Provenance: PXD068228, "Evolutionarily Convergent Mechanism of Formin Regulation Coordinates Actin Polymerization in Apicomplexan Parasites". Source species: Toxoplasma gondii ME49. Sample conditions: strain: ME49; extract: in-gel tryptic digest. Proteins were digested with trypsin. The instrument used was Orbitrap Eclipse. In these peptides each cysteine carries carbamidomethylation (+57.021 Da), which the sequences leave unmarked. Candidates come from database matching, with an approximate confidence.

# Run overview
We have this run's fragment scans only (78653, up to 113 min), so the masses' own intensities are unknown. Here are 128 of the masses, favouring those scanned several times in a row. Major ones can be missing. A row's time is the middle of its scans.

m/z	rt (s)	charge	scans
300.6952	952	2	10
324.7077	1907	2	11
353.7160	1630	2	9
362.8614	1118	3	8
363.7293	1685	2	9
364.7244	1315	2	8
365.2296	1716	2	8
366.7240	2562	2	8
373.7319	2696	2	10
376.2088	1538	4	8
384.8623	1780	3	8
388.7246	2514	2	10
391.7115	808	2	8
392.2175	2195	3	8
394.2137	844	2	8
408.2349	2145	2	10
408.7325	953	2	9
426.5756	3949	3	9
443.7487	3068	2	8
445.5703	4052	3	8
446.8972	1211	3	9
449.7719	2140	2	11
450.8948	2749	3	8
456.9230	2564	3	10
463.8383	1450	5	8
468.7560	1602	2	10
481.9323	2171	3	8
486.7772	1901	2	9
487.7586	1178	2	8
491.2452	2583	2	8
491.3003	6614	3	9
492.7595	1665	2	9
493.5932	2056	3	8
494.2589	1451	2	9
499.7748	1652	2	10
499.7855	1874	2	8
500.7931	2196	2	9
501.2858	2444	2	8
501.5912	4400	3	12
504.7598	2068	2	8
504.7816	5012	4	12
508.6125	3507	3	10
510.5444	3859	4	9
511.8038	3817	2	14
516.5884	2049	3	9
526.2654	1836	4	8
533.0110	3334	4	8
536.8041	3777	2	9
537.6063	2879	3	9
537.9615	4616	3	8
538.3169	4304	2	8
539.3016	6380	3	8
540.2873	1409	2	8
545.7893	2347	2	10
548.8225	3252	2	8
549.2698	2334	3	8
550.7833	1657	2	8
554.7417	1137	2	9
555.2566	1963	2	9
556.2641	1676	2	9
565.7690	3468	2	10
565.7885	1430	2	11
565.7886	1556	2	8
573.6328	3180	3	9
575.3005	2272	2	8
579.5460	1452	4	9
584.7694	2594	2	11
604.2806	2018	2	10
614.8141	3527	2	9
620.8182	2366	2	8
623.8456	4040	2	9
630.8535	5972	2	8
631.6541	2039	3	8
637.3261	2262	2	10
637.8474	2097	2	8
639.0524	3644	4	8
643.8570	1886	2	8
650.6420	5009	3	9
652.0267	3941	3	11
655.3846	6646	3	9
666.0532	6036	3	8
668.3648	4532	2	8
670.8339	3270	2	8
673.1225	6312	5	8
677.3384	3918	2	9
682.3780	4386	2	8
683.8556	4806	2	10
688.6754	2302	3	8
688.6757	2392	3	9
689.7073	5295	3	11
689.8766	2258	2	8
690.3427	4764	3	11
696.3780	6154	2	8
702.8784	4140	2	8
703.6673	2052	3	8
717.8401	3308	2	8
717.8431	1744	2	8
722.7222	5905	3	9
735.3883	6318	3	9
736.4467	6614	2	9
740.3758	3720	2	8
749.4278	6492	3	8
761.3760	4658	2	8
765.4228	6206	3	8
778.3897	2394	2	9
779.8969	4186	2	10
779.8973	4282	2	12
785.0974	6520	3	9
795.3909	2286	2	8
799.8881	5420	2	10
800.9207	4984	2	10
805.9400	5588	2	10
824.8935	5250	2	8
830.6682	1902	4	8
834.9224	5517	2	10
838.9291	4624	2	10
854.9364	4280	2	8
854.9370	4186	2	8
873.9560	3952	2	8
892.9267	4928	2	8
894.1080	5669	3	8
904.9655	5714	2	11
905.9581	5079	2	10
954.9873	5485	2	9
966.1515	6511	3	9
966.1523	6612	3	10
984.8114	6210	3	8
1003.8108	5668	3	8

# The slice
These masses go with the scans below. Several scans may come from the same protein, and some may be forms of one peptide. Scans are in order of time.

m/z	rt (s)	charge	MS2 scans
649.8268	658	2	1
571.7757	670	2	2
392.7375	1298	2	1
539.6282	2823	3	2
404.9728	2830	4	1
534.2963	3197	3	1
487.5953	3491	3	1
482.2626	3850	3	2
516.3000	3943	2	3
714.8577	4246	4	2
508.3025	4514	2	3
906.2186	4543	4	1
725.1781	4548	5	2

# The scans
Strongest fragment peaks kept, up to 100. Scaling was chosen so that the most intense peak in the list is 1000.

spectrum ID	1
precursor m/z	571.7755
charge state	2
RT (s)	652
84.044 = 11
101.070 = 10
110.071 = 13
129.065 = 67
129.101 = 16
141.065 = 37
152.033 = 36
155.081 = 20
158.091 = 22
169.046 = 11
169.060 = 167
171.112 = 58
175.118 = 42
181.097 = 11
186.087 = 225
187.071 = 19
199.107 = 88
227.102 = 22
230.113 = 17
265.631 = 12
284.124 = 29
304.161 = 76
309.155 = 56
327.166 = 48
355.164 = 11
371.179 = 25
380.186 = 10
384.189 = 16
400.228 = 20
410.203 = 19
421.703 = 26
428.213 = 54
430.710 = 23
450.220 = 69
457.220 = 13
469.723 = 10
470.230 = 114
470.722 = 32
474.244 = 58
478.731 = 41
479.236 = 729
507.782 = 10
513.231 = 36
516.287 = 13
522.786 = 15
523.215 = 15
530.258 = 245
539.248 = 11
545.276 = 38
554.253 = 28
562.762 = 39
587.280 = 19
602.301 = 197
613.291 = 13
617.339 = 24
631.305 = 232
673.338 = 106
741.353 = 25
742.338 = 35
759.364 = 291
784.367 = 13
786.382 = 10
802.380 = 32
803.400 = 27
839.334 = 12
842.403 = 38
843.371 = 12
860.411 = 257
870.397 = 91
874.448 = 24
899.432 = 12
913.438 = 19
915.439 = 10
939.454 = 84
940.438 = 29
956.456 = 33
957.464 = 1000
Sequence: GQPTQTPEER - confident, 99%
From: Formin FRM1 (TGRH88_033580, A0A7J6K581)
Peak assignments: {"y8": 957.464, "y8^2+": 479.236, "y6": 759.364, "y7": 860.411, "y4": 530.258, "y5": 631.305, "b2": 186.087, "b2-NH3": 169.060, "y8-H2O^2+": 470.230, "int. PT": 199.107, "y8-H2O": 939.454, "y2": 304.161, "int. PT-CO": 171.112, "int. QPT-H2O": 309.155, "int. PTQT": 428.213, "int. QPT": 327.166, "y1": 175.118, "y7-H2O": 842.403, "y4-NH3": 513.231, "y6-NH3": 742.338, "y8-NH3^2+": 470.722, "y8-NH3": 940.438, "y7-H2O^2+": 421.703, "y6-H2O": 741.353, "y6-H2O^2+": 371.179, "y7^2+": 430.710, "int. PE": 227.102, "a2": 158.091, "int. TQ": 230.113, "b4": 384.189, "b6": 613.291, "imm. E-H2O": 84.044, "int. PT-H2O": 181.097, "y6^2+": 380.186, "imm. Q": 101.070}

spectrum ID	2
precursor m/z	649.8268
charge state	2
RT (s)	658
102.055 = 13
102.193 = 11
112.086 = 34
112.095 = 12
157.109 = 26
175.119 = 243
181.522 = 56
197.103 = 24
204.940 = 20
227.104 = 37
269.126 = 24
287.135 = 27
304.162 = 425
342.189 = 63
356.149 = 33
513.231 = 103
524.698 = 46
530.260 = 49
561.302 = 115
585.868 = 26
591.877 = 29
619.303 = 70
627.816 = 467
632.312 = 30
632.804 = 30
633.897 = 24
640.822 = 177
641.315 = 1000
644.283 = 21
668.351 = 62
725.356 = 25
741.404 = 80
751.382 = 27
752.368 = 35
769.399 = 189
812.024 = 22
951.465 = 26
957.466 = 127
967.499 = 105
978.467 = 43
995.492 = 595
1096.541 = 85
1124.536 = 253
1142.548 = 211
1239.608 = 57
Relative to scan 1, this peptide measures about 156.10 Da heavier. Recurring here: scan 1's y1, y2, y4 and y8. Shifted by that mass: scan 1's b2 to 342.189 (b3 here), b6 to 769.399 (b7 here).
Sequence: RGQPTQTPEER - confident, 99%
From: Formin FRM1 (TGRH88_033580, A0A7J6K581)
Peak assignments: {"parent-NH3^2+": 641.315, "b9": 995.492, "y2": 304.162, "b10": 1124.536, "y1": 175.119, "y10": 1142.548, "b7": 769.399, "parent-H2O^2+": 640.822, "y8": 957.466, "a9": 967.499, "y4-NH3": 513.231, "a10": 1096.541, "a7": 741.404, "b3": 342.189, "b6": 668.351, "y4": 530.260, "b9-NH3": 978.467, "int. PE": 227.104, "b7-NH3": 752.368, "imm. R-NH3": 112.086, "y2-NH3": 287.135, "b7-H2O": 751.382, "y1-H2O": 157.109, "b2-NH3": 197.103, "imm. E": 102.055}

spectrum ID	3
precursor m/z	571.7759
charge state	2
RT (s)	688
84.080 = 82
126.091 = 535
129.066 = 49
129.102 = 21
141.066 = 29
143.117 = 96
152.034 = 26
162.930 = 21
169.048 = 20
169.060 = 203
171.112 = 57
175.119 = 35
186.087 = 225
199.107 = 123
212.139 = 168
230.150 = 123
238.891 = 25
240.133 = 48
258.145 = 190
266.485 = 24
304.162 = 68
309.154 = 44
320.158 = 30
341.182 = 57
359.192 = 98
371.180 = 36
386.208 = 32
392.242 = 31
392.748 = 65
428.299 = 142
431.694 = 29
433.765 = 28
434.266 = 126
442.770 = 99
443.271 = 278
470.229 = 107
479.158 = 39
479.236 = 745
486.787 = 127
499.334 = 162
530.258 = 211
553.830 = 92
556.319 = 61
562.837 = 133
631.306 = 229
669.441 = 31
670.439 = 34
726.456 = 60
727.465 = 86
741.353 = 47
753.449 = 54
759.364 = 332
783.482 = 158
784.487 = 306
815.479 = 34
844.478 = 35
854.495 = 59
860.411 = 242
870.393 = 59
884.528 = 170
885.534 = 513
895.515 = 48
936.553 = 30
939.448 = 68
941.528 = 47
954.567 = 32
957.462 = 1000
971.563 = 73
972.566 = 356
Same precursor as scan 1. The peaks in common include scan 1's y1, y2, y4, y5, y6, y7, y8 and y8^2+.
Sequence: GQPTQTPEER - confident, 99%
From: Formin FRM1 (TGRH88_033580, A0A7J6K581)
Peak assignments: {"y8": 957.462, "y8^2+": 479.236, "y6": 759.364, "y7": 860.411, "y5": 631.306, "b2": 186.087, "y4": 530.258, "b2-NH3": 169.060, "y8-H2O^2+": 470.229, "y2": 304.162, "y8-H2O": 939.448, "y6-H2O": 741.353, "y6-H2O^2+": 371.180, "y1": 175.119}

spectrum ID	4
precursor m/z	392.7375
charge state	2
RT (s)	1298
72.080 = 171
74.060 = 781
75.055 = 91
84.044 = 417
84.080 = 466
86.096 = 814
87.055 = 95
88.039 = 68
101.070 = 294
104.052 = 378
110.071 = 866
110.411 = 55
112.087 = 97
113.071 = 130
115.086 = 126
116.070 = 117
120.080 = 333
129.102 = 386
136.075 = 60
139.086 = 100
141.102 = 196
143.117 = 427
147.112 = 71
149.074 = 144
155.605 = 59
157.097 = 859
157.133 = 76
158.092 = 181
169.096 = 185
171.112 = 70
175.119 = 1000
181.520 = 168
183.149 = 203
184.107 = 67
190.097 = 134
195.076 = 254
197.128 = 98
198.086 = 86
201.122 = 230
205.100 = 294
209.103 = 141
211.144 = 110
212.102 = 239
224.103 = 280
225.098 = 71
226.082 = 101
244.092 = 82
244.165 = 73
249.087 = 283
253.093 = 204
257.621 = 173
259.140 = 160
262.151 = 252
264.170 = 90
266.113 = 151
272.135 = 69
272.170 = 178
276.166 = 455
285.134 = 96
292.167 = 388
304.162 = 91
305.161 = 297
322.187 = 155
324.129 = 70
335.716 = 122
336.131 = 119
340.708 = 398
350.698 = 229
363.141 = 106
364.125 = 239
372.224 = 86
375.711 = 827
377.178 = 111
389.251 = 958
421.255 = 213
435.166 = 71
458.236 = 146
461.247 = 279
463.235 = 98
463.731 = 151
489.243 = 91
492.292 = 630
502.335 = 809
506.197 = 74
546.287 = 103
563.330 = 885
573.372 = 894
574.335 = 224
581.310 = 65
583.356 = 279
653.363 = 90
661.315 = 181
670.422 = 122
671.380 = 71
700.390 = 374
Sequence: NPAILTR - confident, 99%
From: Formin FRM1 (TGRH88_033580, A0A7J6K581)
Peak assignments: {"y1": 175.119, "y3": 389.251, "y5": 573.372, "imm. L/I": 86.096, "y4": 502.335, "imm. T": 74.060, "y2": 276.166, "b2-NH3": 195.076, "b2": 212.102, "y1-NH3": 158.092, "y2-NH3": 259.140, "b3-NH3": 266.113, "y6": 670.422, "y6^2+": 335.716, "imm. R-NH3": 112.087, "a1": 87.055, "y3-NH3": 372.224, "a2": 184.107}
Likely also present: TMQDHAAVFR [z=3] - y2 322.187, y3 421.255, y4 492.292, y5 563.330, y6 700.390

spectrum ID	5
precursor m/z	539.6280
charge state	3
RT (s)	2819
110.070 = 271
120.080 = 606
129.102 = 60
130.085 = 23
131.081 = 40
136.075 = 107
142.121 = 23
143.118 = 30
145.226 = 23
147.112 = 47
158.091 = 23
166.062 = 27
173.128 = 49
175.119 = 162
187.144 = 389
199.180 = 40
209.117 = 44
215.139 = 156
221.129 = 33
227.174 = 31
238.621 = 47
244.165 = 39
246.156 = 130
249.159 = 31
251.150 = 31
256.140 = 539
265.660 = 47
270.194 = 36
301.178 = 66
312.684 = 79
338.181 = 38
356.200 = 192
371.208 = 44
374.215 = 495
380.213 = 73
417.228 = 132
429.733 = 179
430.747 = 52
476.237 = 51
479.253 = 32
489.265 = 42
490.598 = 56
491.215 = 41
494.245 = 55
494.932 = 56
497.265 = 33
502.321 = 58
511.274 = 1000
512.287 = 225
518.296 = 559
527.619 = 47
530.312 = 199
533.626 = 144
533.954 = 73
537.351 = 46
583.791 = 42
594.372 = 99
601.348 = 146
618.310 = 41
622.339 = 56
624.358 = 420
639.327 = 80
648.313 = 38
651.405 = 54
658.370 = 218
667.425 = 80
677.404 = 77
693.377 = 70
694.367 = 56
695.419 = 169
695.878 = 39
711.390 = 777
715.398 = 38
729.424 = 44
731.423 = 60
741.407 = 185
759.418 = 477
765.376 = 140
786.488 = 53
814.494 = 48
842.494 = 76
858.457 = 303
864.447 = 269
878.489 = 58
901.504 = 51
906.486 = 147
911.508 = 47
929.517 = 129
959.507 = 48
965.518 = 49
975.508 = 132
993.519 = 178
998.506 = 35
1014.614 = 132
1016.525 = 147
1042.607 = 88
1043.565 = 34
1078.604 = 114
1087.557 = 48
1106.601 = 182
Sequence: RLM[+15.9949]LAGTFSLHQAR - confident, 99%
From: Formin FRM1 (TGRH88_033580, A0A7J6K581)
Peak assignments: {"y4": 511.274, "y6": 711.390, "imm. F": 120.080, "parent-CH4SO^3+": 518.296, "y4^2+": 256.140, "y3": 374.215, "b7": 759.418, "y5": 624.358, "y7": 858.457, "imm. H": 110.070, "b6": 658.370, "b4": 530.312, "y6^2+": 356.200, "b7-H2O": 741.407, "b10": 1106.601, "y7^2+": 429.733, "b9": 993.519, "b7-CH4SO": 695.419, "y1": 175.119, "y9": 1016.525, "b8": 906.486, "b5": 601.348, "parent-H2O^3+": 533.626, "b9-H2O": 975.508, "b3": 417.228, "y2": 246.156, "b9-CH4SO": 929.517, "a10": 1078.604, "b6-CH4SO": 594.372, "b10-CH4SO": 1042.607, "y5^2+": 312.684, "b8-CH4SO": 842.494, "parent-NH3^3+": 533.954, "b7^2+": 380.213, "y6-H2O": 693.377, "b5^2+": 301.178, "a7": 731.423, "a8": 878.489, "a4": 502.321, "y6-NH3": 694.367, "b11^2+": 622.339, "y4-NH3": 494.245, "a9": 965.518, "y8": 959.507, "y10": 1087.557, "b4^2+": 265.660, "b5-CH4SO": 537.351, "b3^2+": 209.117, "b7-H2O^2+": 371.208, "int. SLH": 338.181, "b2": 270.194, "b9^2+": 497.265, "int. LH": 251.150, "y1-NH3": 158.091}
Likely also present: TIVFEDVQK [z=2] - y1 147.112, b2 215.139, y4 489.265, y5 618.310, y6 765.376, y7 864.447

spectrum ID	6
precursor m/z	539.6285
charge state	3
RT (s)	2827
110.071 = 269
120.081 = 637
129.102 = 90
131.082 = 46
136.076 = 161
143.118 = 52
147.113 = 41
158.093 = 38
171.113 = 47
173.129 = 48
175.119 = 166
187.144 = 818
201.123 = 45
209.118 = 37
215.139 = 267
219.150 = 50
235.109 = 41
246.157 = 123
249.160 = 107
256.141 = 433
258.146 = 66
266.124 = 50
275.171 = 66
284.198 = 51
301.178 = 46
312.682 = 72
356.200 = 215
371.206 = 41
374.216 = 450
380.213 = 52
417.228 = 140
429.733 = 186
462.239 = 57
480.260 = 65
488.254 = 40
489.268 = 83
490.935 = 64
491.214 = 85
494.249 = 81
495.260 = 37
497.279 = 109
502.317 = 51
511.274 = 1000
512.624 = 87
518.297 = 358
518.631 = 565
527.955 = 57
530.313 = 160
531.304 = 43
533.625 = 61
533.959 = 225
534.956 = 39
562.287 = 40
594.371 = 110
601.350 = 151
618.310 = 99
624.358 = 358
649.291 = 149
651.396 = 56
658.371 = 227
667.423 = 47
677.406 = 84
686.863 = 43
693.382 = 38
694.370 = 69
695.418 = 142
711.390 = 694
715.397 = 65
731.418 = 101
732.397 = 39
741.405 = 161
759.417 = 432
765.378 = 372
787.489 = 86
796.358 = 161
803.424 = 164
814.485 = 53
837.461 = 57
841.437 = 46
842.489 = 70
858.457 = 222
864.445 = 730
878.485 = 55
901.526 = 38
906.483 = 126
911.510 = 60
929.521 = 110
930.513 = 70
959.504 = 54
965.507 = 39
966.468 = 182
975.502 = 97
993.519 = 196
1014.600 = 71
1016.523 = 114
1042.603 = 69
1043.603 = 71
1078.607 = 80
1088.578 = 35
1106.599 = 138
The same precursor as scan 5 and at about the same time. Recurring here: scan 5's y5, y5^2+, y6, y6^2+, y7, y7^2+, y8 and y9.
Sequence: RLM[+15.9949]LAGTFSLHQAR - confident, 99%
From: Formin FRM1 (TGRH88_033580, A0A7J6K581)
Peak assignments: {"y4": 511.274, "y6": 711.390, "imm. F": 120.081, "parent-CH4SO^3+ M+1": 518.631, "y3": 374.216, "y4^2+": 256.141, "b7": 759.417, "y5": 624.358, "parent-CH4SO^3+": 518.297, "imm. H": 110.071, "b6": 658.371, "parent-NH3^3+": 533.959, "y7": 858.457, "y6^2+": 356.200, "b9": 993.519, "y7^2+": 429.733, "y1": 175.119, "b7-H2O": 741.405, "b4": 530.313, "b5": 601.350, "b7-CH4SO": 695.418, "b3": 417.228, "b10": 1106.599, "b8": 906.483, "y2": 246.157, "y9": 1016.523, "b6-CH4SO": 594.371, "b9-CH4SO": 929.521, "b9-H2O": 975.502, "y4-NH3": 494.249, "a10": 1078.607, "y5^2+": 312.682, "b10-CH4SO M+1": 1043.603, "b8-CH4SO": 842.489, "y6-NH3": 694.370, "b10-CH4SO": 1042.603, "y8^2+": 480.260, "parent-H2O^3+": 533.625, "y8": 959.504, "b7^2+": 380.213, "a4": 502.317, "int. HQ": 266.124, "int. SL-CO": 173.129, "b5^2+": 301.178, "y7-NH3": 841.437, "int. SL": 201.123, "int. FS": 235.109, "b7-H2O^2+": 371.206, "b9-H2O^2+": 488.254, "y6-H2O": 693.382, "y1-NH3": 158.093, "b3^2+": 209.118}
Likely also present: TIVFEDVQK [z=2] - y1 147.113, b2 215.139, y2 275.171, y4 489.268, y5 618.310, y6 765.378, y7 864.445

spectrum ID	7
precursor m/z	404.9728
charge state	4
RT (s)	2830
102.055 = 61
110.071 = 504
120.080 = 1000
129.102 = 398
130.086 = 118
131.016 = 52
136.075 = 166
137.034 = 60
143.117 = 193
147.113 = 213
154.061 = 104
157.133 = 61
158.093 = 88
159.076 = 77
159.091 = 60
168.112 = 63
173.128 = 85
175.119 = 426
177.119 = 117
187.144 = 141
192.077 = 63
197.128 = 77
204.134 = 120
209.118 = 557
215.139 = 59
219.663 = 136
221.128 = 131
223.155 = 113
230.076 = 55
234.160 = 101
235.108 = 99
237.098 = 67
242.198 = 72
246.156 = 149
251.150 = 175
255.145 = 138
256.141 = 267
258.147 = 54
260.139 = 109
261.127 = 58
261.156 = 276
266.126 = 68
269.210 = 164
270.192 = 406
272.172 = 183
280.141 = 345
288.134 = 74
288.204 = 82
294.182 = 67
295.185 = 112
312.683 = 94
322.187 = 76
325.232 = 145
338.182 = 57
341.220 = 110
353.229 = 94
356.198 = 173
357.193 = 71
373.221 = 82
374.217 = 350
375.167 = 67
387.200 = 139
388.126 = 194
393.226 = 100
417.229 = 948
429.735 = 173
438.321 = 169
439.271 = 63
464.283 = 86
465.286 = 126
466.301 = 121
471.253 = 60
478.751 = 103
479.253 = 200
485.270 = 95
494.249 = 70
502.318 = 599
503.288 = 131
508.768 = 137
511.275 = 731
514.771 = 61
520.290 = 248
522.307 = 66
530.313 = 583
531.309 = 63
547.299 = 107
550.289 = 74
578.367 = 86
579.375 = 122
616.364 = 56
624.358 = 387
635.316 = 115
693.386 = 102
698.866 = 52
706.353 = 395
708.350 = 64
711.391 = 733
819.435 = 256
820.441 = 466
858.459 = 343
Same neutral mass as scan 5, in a different charge state and at about the same time. Shared peaks include scan 5's y4, y4^2+, y5, y5^2+, y6, y6^2+, y7 and y7^2+.
Sequence: RLM[+15.9949]LAGTFSLHQAR - confident, 99%
From: Formin FRM1 (TGRH88_033580, A0A7J6K581)
Peak assignments: {"imm. F": 120.080, "b3": 417.229, "y6": 711.391, "y4": 511.275, "a4": 502.318, "b4": 530.313, "b3^2+": 209.118, "imm. H": 110.071, "y1": 175.119, "b2": 270.192, "y5": 624.358, "y3": 374.217, "y7": 858.459, "y4^2+": 256.141, "int. LH": 251.150, "y7^2+": 429.735, "y6^2+": 356.198, "y2": 246.156, "y9^2+": 508.768, "int. LH-CO": 223.155, "y6-H2O": 693.386, "int. FS": 235.108, "y5^2+": 312.683, "b3-CH4SO": 353.229, "y1-NH3": 158.093, "int. GT": 159.076, "a2": 242.198, "y3-NH3": 357.193, "y4-NH3": 494.249, "int. HQ": 266.126, "y8-H2O^2+": 471.253, "int. LM[+15.9949]": 261.127, "int. SLH": 338.182}

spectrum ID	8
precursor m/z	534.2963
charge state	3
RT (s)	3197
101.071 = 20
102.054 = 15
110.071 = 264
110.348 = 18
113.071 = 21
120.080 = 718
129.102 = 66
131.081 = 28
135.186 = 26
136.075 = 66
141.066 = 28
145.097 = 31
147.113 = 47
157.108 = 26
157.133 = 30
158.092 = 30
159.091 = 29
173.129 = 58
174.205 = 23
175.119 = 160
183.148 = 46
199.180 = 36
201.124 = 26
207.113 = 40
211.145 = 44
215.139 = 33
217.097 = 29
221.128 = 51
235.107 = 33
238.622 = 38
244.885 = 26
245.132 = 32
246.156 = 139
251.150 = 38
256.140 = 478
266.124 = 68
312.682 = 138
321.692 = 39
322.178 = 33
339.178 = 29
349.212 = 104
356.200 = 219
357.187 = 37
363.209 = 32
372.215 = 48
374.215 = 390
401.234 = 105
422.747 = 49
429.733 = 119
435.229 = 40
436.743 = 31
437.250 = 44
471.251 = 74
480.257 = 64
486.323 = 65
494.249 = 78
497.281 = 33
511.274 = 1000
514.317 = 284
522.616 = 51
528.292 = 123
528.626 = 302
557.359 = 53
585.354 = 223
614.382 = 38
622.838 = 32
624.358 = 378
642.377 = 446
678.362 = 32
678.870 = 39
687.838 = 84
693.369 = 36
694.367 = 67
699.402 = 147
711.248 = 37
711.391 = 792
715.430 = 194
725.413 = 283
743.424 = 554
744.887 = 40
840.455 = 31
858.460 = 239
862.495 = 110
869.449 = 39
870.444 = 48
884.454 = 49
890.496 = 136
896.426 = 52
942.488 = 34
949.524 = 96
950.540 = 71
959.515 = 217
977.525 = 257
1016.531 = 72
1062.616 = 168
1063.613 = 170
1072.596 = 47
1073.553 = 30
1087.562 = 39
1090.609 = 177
Relative to scan 7, the neutral mass is about 16.00 Da lighter. Shared peaks include scan 7's y4, y4^2+, y5, y5^2+, y6, y6^2+, y7 and y7^2+. Moved by the same mass: scan 7's b3 to 401.234, b4 to 514.317.
Sequence: RLMLAGTFSLHQAR - confident, 99%
From: Formin FRM1 (TGRH88_033580, A0A7J6K581)
Peak assignments: {"y4": 511.274, "y6": 711.391, "imm. F": 120.080, "b7": 743.424, "y4^2+": 256.140, "b6": 642.377, "y3": 374.215, "y5": 624.358, "parent-NH3^3+": 528.626, "b4": 514.317, "b7-H2O": 725.413, "imm. H": 110.071, "b9": 977.525, "y7": 858.460, "b5": 585.354, "y6^2+": 356.200, "y8": 959.515, "a7": 715.430, "b10": 1090.609, "a10 M+1": 1063.613, "a10": 1062.616, "y1": 175.119, "y2": 246.156, "y5^2+": 312.682, "b8": 890.496, "parent-H2O^3+": 528.292, "y7^2+": 429.733, "a8": 862.495, "b3": 401.234, "a9": 949.524, "y4-NH3": 494.249, "y8-H2O^2+": 471.251, "y9": 1016.531, "int. HQ": 266.124, "y6-NH3": 694.367, "a4": 486.323, "y8^2+": 480.257, "int. SL-CO": 173.129, "a5": 557.359, "b7^2+": 372.215, "b10-H2O": 1072.596, "int. FS-CO": 207.113, "y10": 1087.562, "b6^2+": 321.692, "b12^2+ M+1": 678.870, "int. LH": 251.150, "a6": 614.382, "y3-NH3": 357.187, "y8-NH3": 942.488, "int. FS": 235.107, "b7-H2O^2+": 363.209, "b12^2+": 678.362, "int. LM": 245.132, "y7-H2O": 840.455, "b8-H2O^2+": 436.743, "y1-NH3": 158.092, "int. FS-H2O": 217.097, "int. SL": 201.124, "y1-H2O": 157.108, "imm. Q": 101.071}

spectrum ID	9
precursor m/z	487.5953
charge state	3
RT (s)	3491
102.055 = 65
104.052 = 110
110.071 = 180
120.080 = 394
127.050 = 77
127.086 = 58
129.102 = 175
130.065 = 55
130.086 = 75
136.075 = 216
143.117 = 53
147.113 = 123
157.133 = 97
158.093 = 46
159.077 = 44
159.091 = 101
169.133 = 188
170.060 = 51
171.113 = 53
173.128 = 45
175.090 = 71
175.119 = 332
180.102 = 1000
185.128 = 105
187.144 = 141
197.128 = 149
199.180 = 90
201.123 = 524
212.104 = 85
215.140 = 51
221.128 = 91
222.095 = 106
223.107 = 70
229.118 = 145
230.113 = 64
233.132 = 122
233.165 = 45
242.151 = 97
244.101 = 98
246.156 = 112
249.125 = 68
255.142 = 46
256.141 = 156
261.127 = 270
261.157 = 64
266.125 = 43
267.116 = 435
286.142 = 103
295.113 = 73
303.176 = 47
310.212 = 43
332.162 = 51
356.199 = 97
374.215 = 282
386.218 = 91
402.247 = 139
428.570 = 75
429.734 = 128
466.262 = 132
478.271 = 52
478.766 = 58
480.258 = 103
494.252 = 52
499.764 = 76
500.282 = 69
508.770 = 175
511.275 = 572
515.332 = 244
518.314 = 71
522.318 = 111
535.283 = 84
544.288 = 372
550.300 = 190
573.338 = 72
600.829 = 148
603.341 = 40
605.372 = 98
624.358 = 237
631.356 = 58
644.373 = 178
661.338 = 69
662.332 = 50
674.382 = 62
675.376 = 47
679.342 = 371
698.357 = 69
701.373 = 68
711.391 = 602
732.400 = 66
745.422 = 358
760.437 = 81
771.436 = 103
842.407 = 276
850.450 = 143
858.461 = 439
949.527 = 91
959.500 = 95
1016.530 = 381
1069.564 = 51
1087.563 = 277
Against scan 7, the neutral mass is about 156.10 Da lighter. The peaks in common include that scan's y4, y4^2+, y5, y6, y6^2+, y7, y7^2+ and y9^2+. Shifted by that mass: scan 7's b3 to 261.127 (b2 here), b4 to 374.215 (b3 here).
Sequence: LM[+15.9949]LAGTFSLHQAR - confident, 99%
From: Formin FRM1 (TGRH88_033580, A0A7J6K581)
Peak assignments: {"y6": 711.391, "y4": 511.275, "y7": 858.461, "imm. F": 120.080, "y9": 1016.530, "b10^2+": 544.288, "y1": 175.119, "b3": 374.215, "b10": 1087.563, "b2": 261.127, "y5": 624.358, "imm. H": 110.071, "y9^2+": 508.770, "y4^2+": 256.141, "b2-CH4SO": 197.128, "y11^2+": 600.829, "parent-CH4SO^3+": 466.262, "y7^2+": 429.734, "a2": 233.132, "y2": 246.156, "imm. M": 104.052, "y8^2+": 480.258, "y6^2+": 356.199, "int. LAG": 242.151, "y8": 959.500, "int. AGT-H2O": 212.104, "b10-H2O^2+": 535.283, "y9-H2O^2+": 499.764, "int. AGT": 230.113, "y4-NH3": 494.252, "int. M[+15.9949]LA": 332.162, "y1-NH3": 158.093, "b3-CH4SO": 310.212}

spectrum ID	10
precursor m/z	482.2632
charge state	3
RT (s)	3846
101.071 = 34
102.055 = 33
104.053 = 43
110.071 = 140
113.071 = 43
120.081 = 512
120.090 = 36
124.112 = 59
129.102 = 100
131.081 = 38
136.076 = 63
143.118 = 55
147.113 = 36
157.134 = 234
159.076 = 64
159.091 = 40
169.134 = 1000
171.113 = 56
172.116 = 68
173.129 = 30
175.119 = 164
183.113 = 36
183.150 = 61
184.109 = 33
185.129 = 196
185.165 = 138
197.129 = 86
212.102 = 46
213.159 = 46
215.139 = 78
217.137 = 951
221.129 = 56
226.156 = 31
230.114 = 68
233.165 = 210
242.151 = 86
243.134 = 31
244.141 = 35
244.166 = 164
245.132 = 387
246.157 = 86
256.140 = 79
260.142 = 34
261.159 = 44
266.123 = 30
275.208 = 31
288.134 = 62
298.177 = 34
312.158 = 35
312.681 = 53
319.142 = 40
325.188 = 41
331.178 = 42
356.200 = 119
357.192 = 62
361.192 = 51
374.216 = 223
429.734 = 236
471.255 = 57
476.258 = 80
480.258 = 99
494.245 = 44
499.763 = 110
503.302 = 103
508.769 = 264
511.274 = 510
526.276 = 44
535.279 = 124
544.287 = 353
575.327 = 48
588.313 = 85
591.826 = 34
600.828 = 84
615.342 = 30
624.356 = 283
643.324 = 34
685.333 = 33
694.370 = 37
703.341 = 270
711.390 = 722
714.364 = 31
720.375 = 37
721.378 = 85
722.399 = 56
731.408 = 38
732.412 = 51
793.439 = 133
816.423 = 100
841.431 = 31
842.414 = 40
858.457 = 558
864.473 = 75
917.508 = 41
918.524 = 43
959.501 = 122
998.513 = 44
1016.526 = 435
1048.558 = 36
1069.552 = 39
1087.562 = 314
Compared with scan 9, this peptide measures about 16.00 Da lighter. Shared peaks include that scan's y6^2+, y7, y7^2+, y8, y8^2+, y9, y9^2+ and y11^2+. Moved by the same mass: that scan's b2 to 245.132.
Sequence: LMLAGTFSLHQAR - confident, 99%
From: Formin FRM1 (TGRH88_033580, A0A7J6K581)
Peak assignments: {"a2": 217.137, "y6": 711.390, "y7": 858.457, "imm. F": 120.081, "y4": 511.274, "y9": 1016.526, "b2": 245.132, "y10^2+": 544.287, "y10": 1087.562, "y5": 624.356, "y9^2+": 508.769, "y7^2+": 429.734, "int. LA-CO": 157.134, "y3": 374.216, "int. LA": 185.129, "y1": 175.119, "imm. H": 110.071, "y10-H2O^2+": 535.279, "y8": 959.501, "y6^2+": 356.200, "y9-H2O^2+": 499.763, "y8^2+": 480.258, "y2": 246.157, "int. LAG": 242.151, "y11^2+": 600.828, "parent-H2O^3+": 476.258, "y4^2+": 256.140, "int. AGT": 230.114, "int. GT": 159.076, "y3-NH3": 357.192, "y8-H2O^2+": 471.255, "y5^2+": 312.681, "int. AGT-H2O": 212.102, "y9-H2O": 998.513, "y4-NH3": 494.245, "imm. M": 104.053, "y10-H2O": 1069.552, "int. GT-CO": 131.081, "y6-NH3": 694.370, "y11-H2O^2+": 591.826, "imm. Q": 101.071, "y7-NH3": 841.431, "int. HQ": 266.123}

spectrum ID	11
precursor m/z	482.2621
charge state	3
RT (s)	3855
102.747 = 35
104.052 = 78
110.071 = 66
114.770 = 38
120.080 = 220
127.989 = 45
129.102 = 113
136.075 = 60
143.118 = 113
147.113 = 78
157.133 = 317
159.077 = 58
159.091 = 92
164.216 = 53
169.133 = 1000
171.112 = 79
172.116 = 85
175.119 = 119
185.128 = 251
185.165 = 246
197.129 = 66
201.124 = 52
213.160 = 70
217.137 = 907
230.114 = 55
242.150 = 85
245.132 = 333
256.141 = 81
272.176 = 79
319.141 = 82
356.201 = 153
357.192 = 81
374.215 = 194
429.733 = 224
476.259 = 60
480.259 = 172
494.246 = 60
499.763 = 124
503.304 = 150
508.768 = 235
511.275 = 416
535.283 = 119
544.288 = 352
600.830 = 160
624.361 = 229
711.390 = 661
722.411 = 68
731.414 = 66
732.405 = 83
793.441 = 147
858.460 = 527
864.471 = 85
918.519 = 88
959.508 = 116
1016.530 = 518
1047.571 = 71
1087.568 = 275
The same precursor as scan 10 and at about the same time. Shared peaks include scan 10's y7^2+, y8, y8^2+, y9, y9^2+, y10, y10^2+ and y11^2+.
Sequence: LMLAGTFSLHQAR - confident, 99%
From: Formin FRM1 (TGRH88_033580, A0A7J6K581)
Peak assignments: {"a2": 217.137, "y6": 711.390, "y7": 858.460, "y9": 1016.530, "y4": 511.275, "y10^2+": 544.288, "b2": 245.132, "int. LA-CO": 157.133, "y10": 1087.568, "int. LA": 185.128, "y9^2+": 508.768, "y5": 624.361, "y7^2+": 429.733, "imm. F": 120.080, "y3": 374.215, "y8^2+": 480.259, "y11^2+": 600.830, "y6^2+": 356.201, "y9-H2O^2+": 499.763, "y1": 175.119, "y10-H2O^2+": 535.283, "y8": 959.508, "int. LAG": 242.150, "y4^2+": 256.141, "y3-NH3": 357.192, "imm. M": 104.052, "imm. H": 110.071, "y4-NH3": 494.246, "parent-H2O^3+": 476.259, "int. GT": 159.077, "int. AGT": 230.114, "int. SL": 201.124}

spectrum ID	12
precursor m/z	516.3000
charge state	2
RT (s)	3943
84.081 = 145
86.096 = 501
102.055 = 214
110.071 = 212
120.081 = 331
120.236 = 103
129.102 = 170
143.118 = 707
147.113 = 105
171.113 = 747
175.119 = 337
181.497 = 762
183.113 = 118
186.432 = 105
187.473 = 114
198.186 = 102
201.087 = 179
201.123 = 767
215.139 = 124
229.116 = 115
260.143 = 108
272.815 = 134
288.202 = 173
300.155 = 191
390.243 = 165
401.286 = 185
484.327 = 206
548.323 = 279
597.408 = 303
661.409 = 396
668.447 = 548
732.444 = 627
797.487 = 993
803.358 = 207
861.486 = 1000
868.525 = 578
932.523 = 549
Sequence: VAEALM[+15.9949]LLR - confident, 99%
From: Formin FRM1 (TGRH88_033580, A0A7J6K581)
Peak assignments: {"y7": 861.486, "y7-CH4SO": 797.487, "b2": 171.113, "a2": 143.118, "y6": 732.444, "y8-CH4SO": 868.525, "y8": 932.523, "y6-CH4SO": 668.447, "imm. L/I": 86.096, "y5": 661.409, "y1": 175.119, "y5-CH4SO": 597.408, "y4": 548.323, "imm. E": 102.055, "y4-CH4SO": 484.327, "b3": 300.155, "y3": 401.286, "int. AE": 201.087, "y2": 288.202}

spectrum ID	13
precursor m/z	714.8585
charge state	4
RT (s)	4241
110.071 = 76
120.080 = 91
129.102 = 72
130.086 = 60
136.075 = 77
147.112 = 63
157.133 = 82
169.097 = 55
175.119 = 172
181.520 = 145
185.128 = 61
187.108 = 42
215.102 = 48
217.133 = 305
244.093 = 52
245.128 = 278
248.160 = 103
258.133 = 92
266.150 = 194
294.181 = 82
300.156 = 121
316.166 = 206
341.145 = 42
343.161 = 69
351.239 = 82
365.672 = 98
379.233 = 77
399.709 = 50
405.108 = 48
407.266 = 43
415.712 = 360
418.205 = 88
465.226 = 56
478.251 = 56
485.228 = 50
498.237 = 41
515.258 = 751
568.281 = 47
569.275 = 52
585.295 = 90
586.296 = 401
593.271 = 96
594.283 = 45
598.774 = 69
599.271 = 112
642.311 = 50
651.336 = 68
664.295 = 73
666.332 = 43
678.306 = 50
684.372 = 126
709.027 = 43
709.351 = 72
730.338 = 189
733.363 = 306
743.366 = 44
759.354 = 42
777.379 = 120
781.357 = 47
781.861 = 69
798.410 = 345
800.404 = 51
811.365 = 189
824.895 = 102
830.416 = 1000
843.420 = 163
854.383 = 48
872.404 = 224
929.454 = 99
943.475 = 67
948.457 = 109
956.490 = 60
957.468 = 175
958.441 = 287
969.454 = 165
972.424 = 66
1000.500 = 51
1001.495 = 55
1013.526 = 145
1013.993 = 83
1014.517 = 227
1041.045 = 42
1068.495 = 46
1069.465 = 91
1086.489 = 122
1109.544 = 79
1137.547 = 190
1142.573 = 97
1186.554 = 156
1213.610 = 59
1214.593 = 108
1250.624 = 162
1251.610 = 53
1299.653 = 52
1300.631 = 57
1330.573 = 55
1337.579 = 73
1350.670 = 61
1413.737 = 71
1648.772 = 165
Sequence: LADYTNVPAAHAHGTEPPALPFAPGADR - confident, 99%
From: Formin FRM1 (TGRH88_033580, A0A7J6K581)
Peak assignments: {"y8": 830.416, "y5": 515.258, "y6": 586.296, "y8^2+": 415.712, "y7": 733.363, "int. PF-CO": 217.133, "int. PF": 245.128, "int. PFA": 316.166, "int. PPA": 266.150, "b19^2+": 957.468, "y1": 175.119, "b16": 1648.772, "y17-H2O^2+": 843.420, "b3": 300.156, "b7": 777.379, "b19-H2O^2+": 948.457, "b16^2+": 824.895, "y5^2+": 258.133, "imm. F": 120.080, "y4": 418.205, "b20^2+": 1013.993, "a2": 157.133, "int. PPAL": 379.233, "imm. Y": 136.075, "imm. H": 110.071, "b2": 185.128, "int. PA": 169.097, "y6-NH3": 569.275, "int. GAD": 244.093, "b6": 678.306, "y6-H2O": 568.281, "int. PGAD": 341.145, "y5-NH3": 498.237}

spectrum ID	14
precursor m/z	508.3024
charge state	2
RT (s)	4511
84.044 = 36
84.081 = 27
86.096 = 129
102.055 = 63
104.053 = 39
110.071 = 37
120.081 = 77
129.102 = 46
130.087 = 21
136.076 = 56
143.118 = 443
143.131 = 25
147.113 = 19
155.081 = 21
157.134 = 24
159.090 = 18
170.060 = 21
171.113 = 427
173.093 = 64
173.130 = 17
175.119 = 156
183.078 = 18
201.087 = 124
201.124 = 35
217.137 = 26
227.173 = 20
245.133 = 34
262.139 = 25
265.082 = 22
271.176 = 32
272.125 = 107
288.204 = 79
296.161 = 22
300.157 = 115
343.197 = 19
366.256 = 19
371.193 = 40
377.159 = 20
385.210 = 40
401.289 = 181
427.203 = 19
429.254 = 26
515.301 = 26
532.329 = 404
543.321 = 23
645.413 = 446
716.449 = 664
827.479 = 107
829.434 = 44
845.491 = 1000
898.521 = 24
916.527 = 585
Relative to scan 12, this peptide measures about 16.00 Da lighter. The peaks in common include scan 12's b2, b3, y1, y2 and y3. Shifted by that mass: scan 12's y4 to 532.329, y5 to 645.413, y6 to 716.449, y7 to 845.491, y8 to 916.527.
Sequence: VAEALMLLR - confident, 99%
From: Formin FRM1 (TGRH88_033580, A0A7J6K581)
Peak assignments: {"y7": 845.491, "y6": 716.449, "y8": 916.527, "y5": 645.413, "a2": 143.118, "b2": 171.113, "y4": 532.329, "y3": 401.289, "y1": 175.119, "imm. L/I": 86.096, "int. AE": 201.087, "b3": 300.157, "y7-H2O": 827.479, "int. AEA": 272.125, "y2": 288.204, "int. AE-CO": 173.093, "imm. E": 102.055, "int. AEAL": 385.210, "b4": 371.193, "imm. M": 104.053, "imm. E-H2O": 84.044, "int. LM": 245.133, "y2-NH3": 271.176, "int. ALML": 429.254, "y4-NH3": 515.301, "int. LM-CO": 217.137, "y8-H2O": 898.521, "a4": 343.197, "int. AE-H2O": 183.078}

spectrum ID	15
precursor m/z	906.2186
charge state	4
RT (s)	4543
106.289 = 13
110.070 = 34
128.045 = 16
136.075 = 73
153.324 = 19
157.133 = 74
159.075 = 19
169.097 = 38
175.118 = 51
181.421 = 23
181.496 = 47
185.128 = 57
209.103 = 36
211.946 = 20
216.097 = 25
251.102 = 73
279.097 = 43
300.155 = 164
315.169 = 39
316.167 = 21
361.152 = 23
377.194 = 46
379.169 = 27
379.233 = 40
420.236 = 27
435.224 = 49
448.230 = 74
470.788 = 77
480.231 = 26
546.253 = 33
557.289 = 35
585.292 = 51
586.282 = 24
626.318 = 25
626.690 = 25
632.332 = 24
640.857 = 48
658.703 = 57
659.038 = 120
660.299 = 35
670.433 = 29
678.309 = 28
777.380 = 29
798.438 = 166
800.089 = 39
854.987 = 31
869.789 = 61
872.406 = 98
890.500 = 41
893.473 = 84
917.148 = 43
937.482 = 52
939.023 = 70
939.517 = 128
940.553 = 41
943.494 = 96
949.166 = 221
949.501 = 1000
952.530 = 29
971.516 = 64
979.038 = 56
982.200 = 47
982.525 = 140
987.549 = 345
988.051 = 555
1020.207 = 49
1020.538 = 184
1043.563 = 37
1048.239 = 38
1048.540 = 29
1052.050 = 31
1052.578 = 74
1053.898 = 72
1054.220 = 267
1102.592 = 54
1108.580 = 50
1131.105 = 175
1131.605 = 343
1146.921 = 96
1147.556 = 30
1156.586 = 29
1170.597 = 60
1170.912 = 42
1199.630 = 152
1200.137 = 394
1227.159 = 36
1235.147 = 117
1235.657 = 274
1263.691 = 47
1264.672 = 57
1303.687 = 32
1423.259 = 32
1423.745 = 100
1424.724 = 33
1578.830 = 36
Relative to scan 13, this peptide measures about 765.44 Da heavier. Shared peaks include scan 13's b2, b3, b6, b7 and y1. Moved by the same mass, divided by the ion's charge: that scan's y5^2+ to 640.857 (y12^2+ here), y8^2+ to 798.438 (y15^2+ here).
Sequence: LADYTNVPAAHAHGTEPPALPFAPGADRNPAILTR - confident, 99%
From: Formin FRM1 (TGRH88_033580, A0A7J6K581)
Peak assignments: {"y19^2+ M+1": 988.051, "y23^2+ M+1": 1200.137, "y19^2+": 987.549, "y22^2+ M+1": 1131.605, "y24^2+ M+1": 1235.657, "y28^3+": 949.166, "y22^2+": 1131.105, "y15^2+": 798.438, "b3": 300.155, "y23^2+": 1199.630, "y18^2+ M+1": 939.517, "y19^3+ M+1": 659.038, "y24^2+": 1235.147, "y8^2+": 470.788, "a2": 157.133, "int. PAAHA": 448.230, "imm. Y": 136.075, "y31^3+": 1053.898, "y18^2+": 939.023, "y19^3+": 658.703, "b2": 185.128, "y19-NH3^2+": 979.038, "y21^2+": 1102.592, "y1": 175.118, "int. PAAHAH": 585.292, "y30^3+": 1020.207, "y12^2+": 640.857, "y29^3+": 982.200, "y12-NH3": 1263.691, "int. PAAH": 377.194, "y17^2+": 890.500, "y8": 940.553, "int. PPAL": 379.233, "y23^3+": 800.089, "int. TNV": 315.169, "y20-NH3^2+": 1043.563, "y15-NH3": 1578.830, "b6-H2O": 660.299, "imm. H": 110.070, "b5-H2O": 546.253, "y25^2+": 1303.687, "y28^2+": 1423.259, "y16^2+": 854.987, "y20^2+": 1052.050, "y6": 670.433, "b7": 777.380, "b6": 678.309, "y12-NH3^2+": 632.332, "int. PFA": 316.167}

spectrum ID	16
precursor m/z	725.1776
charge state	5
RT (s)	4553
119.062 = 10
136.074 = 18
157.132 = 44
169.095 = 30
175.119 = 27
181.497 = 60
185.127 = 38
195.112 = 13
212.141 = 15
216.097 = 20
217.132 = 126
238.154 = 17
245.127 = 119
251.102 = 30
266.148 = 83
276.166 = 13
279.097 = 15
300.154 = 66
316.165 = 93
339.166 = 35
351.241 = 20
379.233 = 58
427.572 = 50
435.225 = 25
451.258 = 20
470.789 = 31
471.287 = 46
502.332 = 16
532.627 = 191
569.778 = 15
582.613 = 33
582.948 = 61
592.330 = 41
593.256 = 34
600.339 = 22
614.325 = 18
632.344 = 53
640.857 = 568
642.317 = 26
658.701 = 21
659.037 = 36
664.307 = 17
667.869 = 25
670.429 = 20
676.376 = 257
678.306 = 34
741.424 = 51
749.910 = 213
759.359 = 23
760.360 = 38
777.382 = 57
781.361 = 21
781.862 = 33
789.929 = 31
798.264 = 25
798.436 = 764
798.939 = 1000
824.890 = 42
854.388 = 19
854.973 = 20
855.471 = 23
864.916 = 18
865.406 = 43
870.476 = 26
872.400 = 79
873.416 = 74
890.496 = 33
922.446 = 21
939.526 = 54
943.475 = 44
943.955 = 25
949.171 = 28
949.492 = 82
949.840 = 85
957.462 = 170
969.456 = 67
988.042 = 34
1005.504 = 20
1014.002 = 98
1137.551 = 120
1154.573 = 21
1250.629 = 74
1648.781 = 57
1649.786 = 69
Same neutral mass as scan 15, in a different charge state and at about the same time. Shared peaks include that scan's y6, y8^2+, y12^2+, y15^2+, y16^2+, y17^2+, y19^3+ and y28^3+.
Sequence: LADYTNVPAAHAHGTEPPALPFAPGADRNPAILTR - confident, 99%
From: Formin FRM1 (TGRH88_033580, A0A7J6K581)
Peak assignments: {"y15^2+ M+1": 798.939, "y15^2+": 798.436, "y12^2+": 640.857, "y13^2+": 676.376, "y14^2+": 749.910, "y15^3+": 532.627, "b19^2+": 957.462, "int. PF-CO": 217.132, "int. PF": 245.127, "b20^2+": 1014.002, "int. PFA": 316.165, "int. PPA": 266.148, "b17^2+": 873.416, "b16 M+1": 1649.786, "b3": 300.154, "b17^3+ M+1": 582.948, "int. PPAL": 379.233, "b16": 1648.781, "b7": 777.382, "y12-NH3^2+": 632.344, "y12^3+": 427.572, "a2": 157.132, "b16^2+": 824.890, "y11^2+": 592.330, "b2": 185.127, "b15^2+": 760.360, "y19^3+ M+1": 659.037, "b6": 678.306, "y17^2+": 890.496, "b17^3+": 582.613, "y8^2+": 470.789, "y15-NH3^2+": 789.929, "int. DY-CO": 251.102, "int. PA": 169.095, "y28^3+": 949.171, "y1": 175.119, "y13-NH3^2+": 667.869, "b7-H2O": 759.359, "y16^2+ M+1": 855.471, "y19^3+": 658.701, "y6": 670.429, "y13^3+": 451.258, "int. TN": 216.097, "y16^2+": 854.973, "imm. Y": 136.074, "y4": 502.332, "int. DY": 279.097, "y2": 276.166, "int. PP": 195.112}

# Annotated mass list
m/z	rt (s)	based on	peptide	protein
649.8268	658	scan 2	RGQPTQTPEER	Formin FRM1 (A0A7J6K581)
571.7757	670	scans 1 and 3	GQPTQTPEER	Formin FRM1 (A0A7J6K581)
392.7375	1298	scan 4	NPAILTR	Formin FRM1 (A0A7J6K581)
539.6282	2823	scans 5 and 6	RLM[+15.9949]LAGTFSLHQAR	Formin FRM1 (A0A7J6K581)
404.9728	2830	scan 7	RLM[+15.9949]LAGTFSLHQAR	Formin FRM1 (A0A7J6K581)
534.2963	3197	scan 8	RLMLAGTFSLHQAR	Formin FRM1 (A0A7J6K581)
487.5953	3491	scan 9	LM[+15.9949]LAGTFSLHQAR	Formin FRM1 (A0A7J6K581)
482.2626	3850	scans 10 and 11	LMLAGTFSLHQAR	Formin FRM1 (A0A7J6K581)
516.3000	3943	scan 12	VAEALM[+15.9949]LLR	Formin FRM1 (A0A7J6K581)
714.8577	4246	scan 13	LADYTNVPAAHAHGTEPPALPFAPGADR	Formin FRM1 (A0A7J6K581)
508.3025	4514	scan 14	VAEALMLLR	Formin FRM1 (A0A7J6K581)
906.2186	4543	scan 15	LADYTNVPAAHAHGTEPPALPFAPGADRNPAILTR	Formin FRM1 (A0A7J6K581)
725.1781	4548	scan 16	LADYTNVPAAHAHGTEPPALPFAPGADRNPAILTR	Formin FRM1 (A0A7J6K581)

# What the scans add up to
- Scans 1, 2, 3, 4, 5, 6, 7, 8, 9, 10, 11, 12, 13, 14, 15 and 16: 8 peptides of Formin FRM1 (TGRH88_033580, A0A7J6K581). These scans cover residues 563-597, 607-631 and 643-651 of its 5011 residues.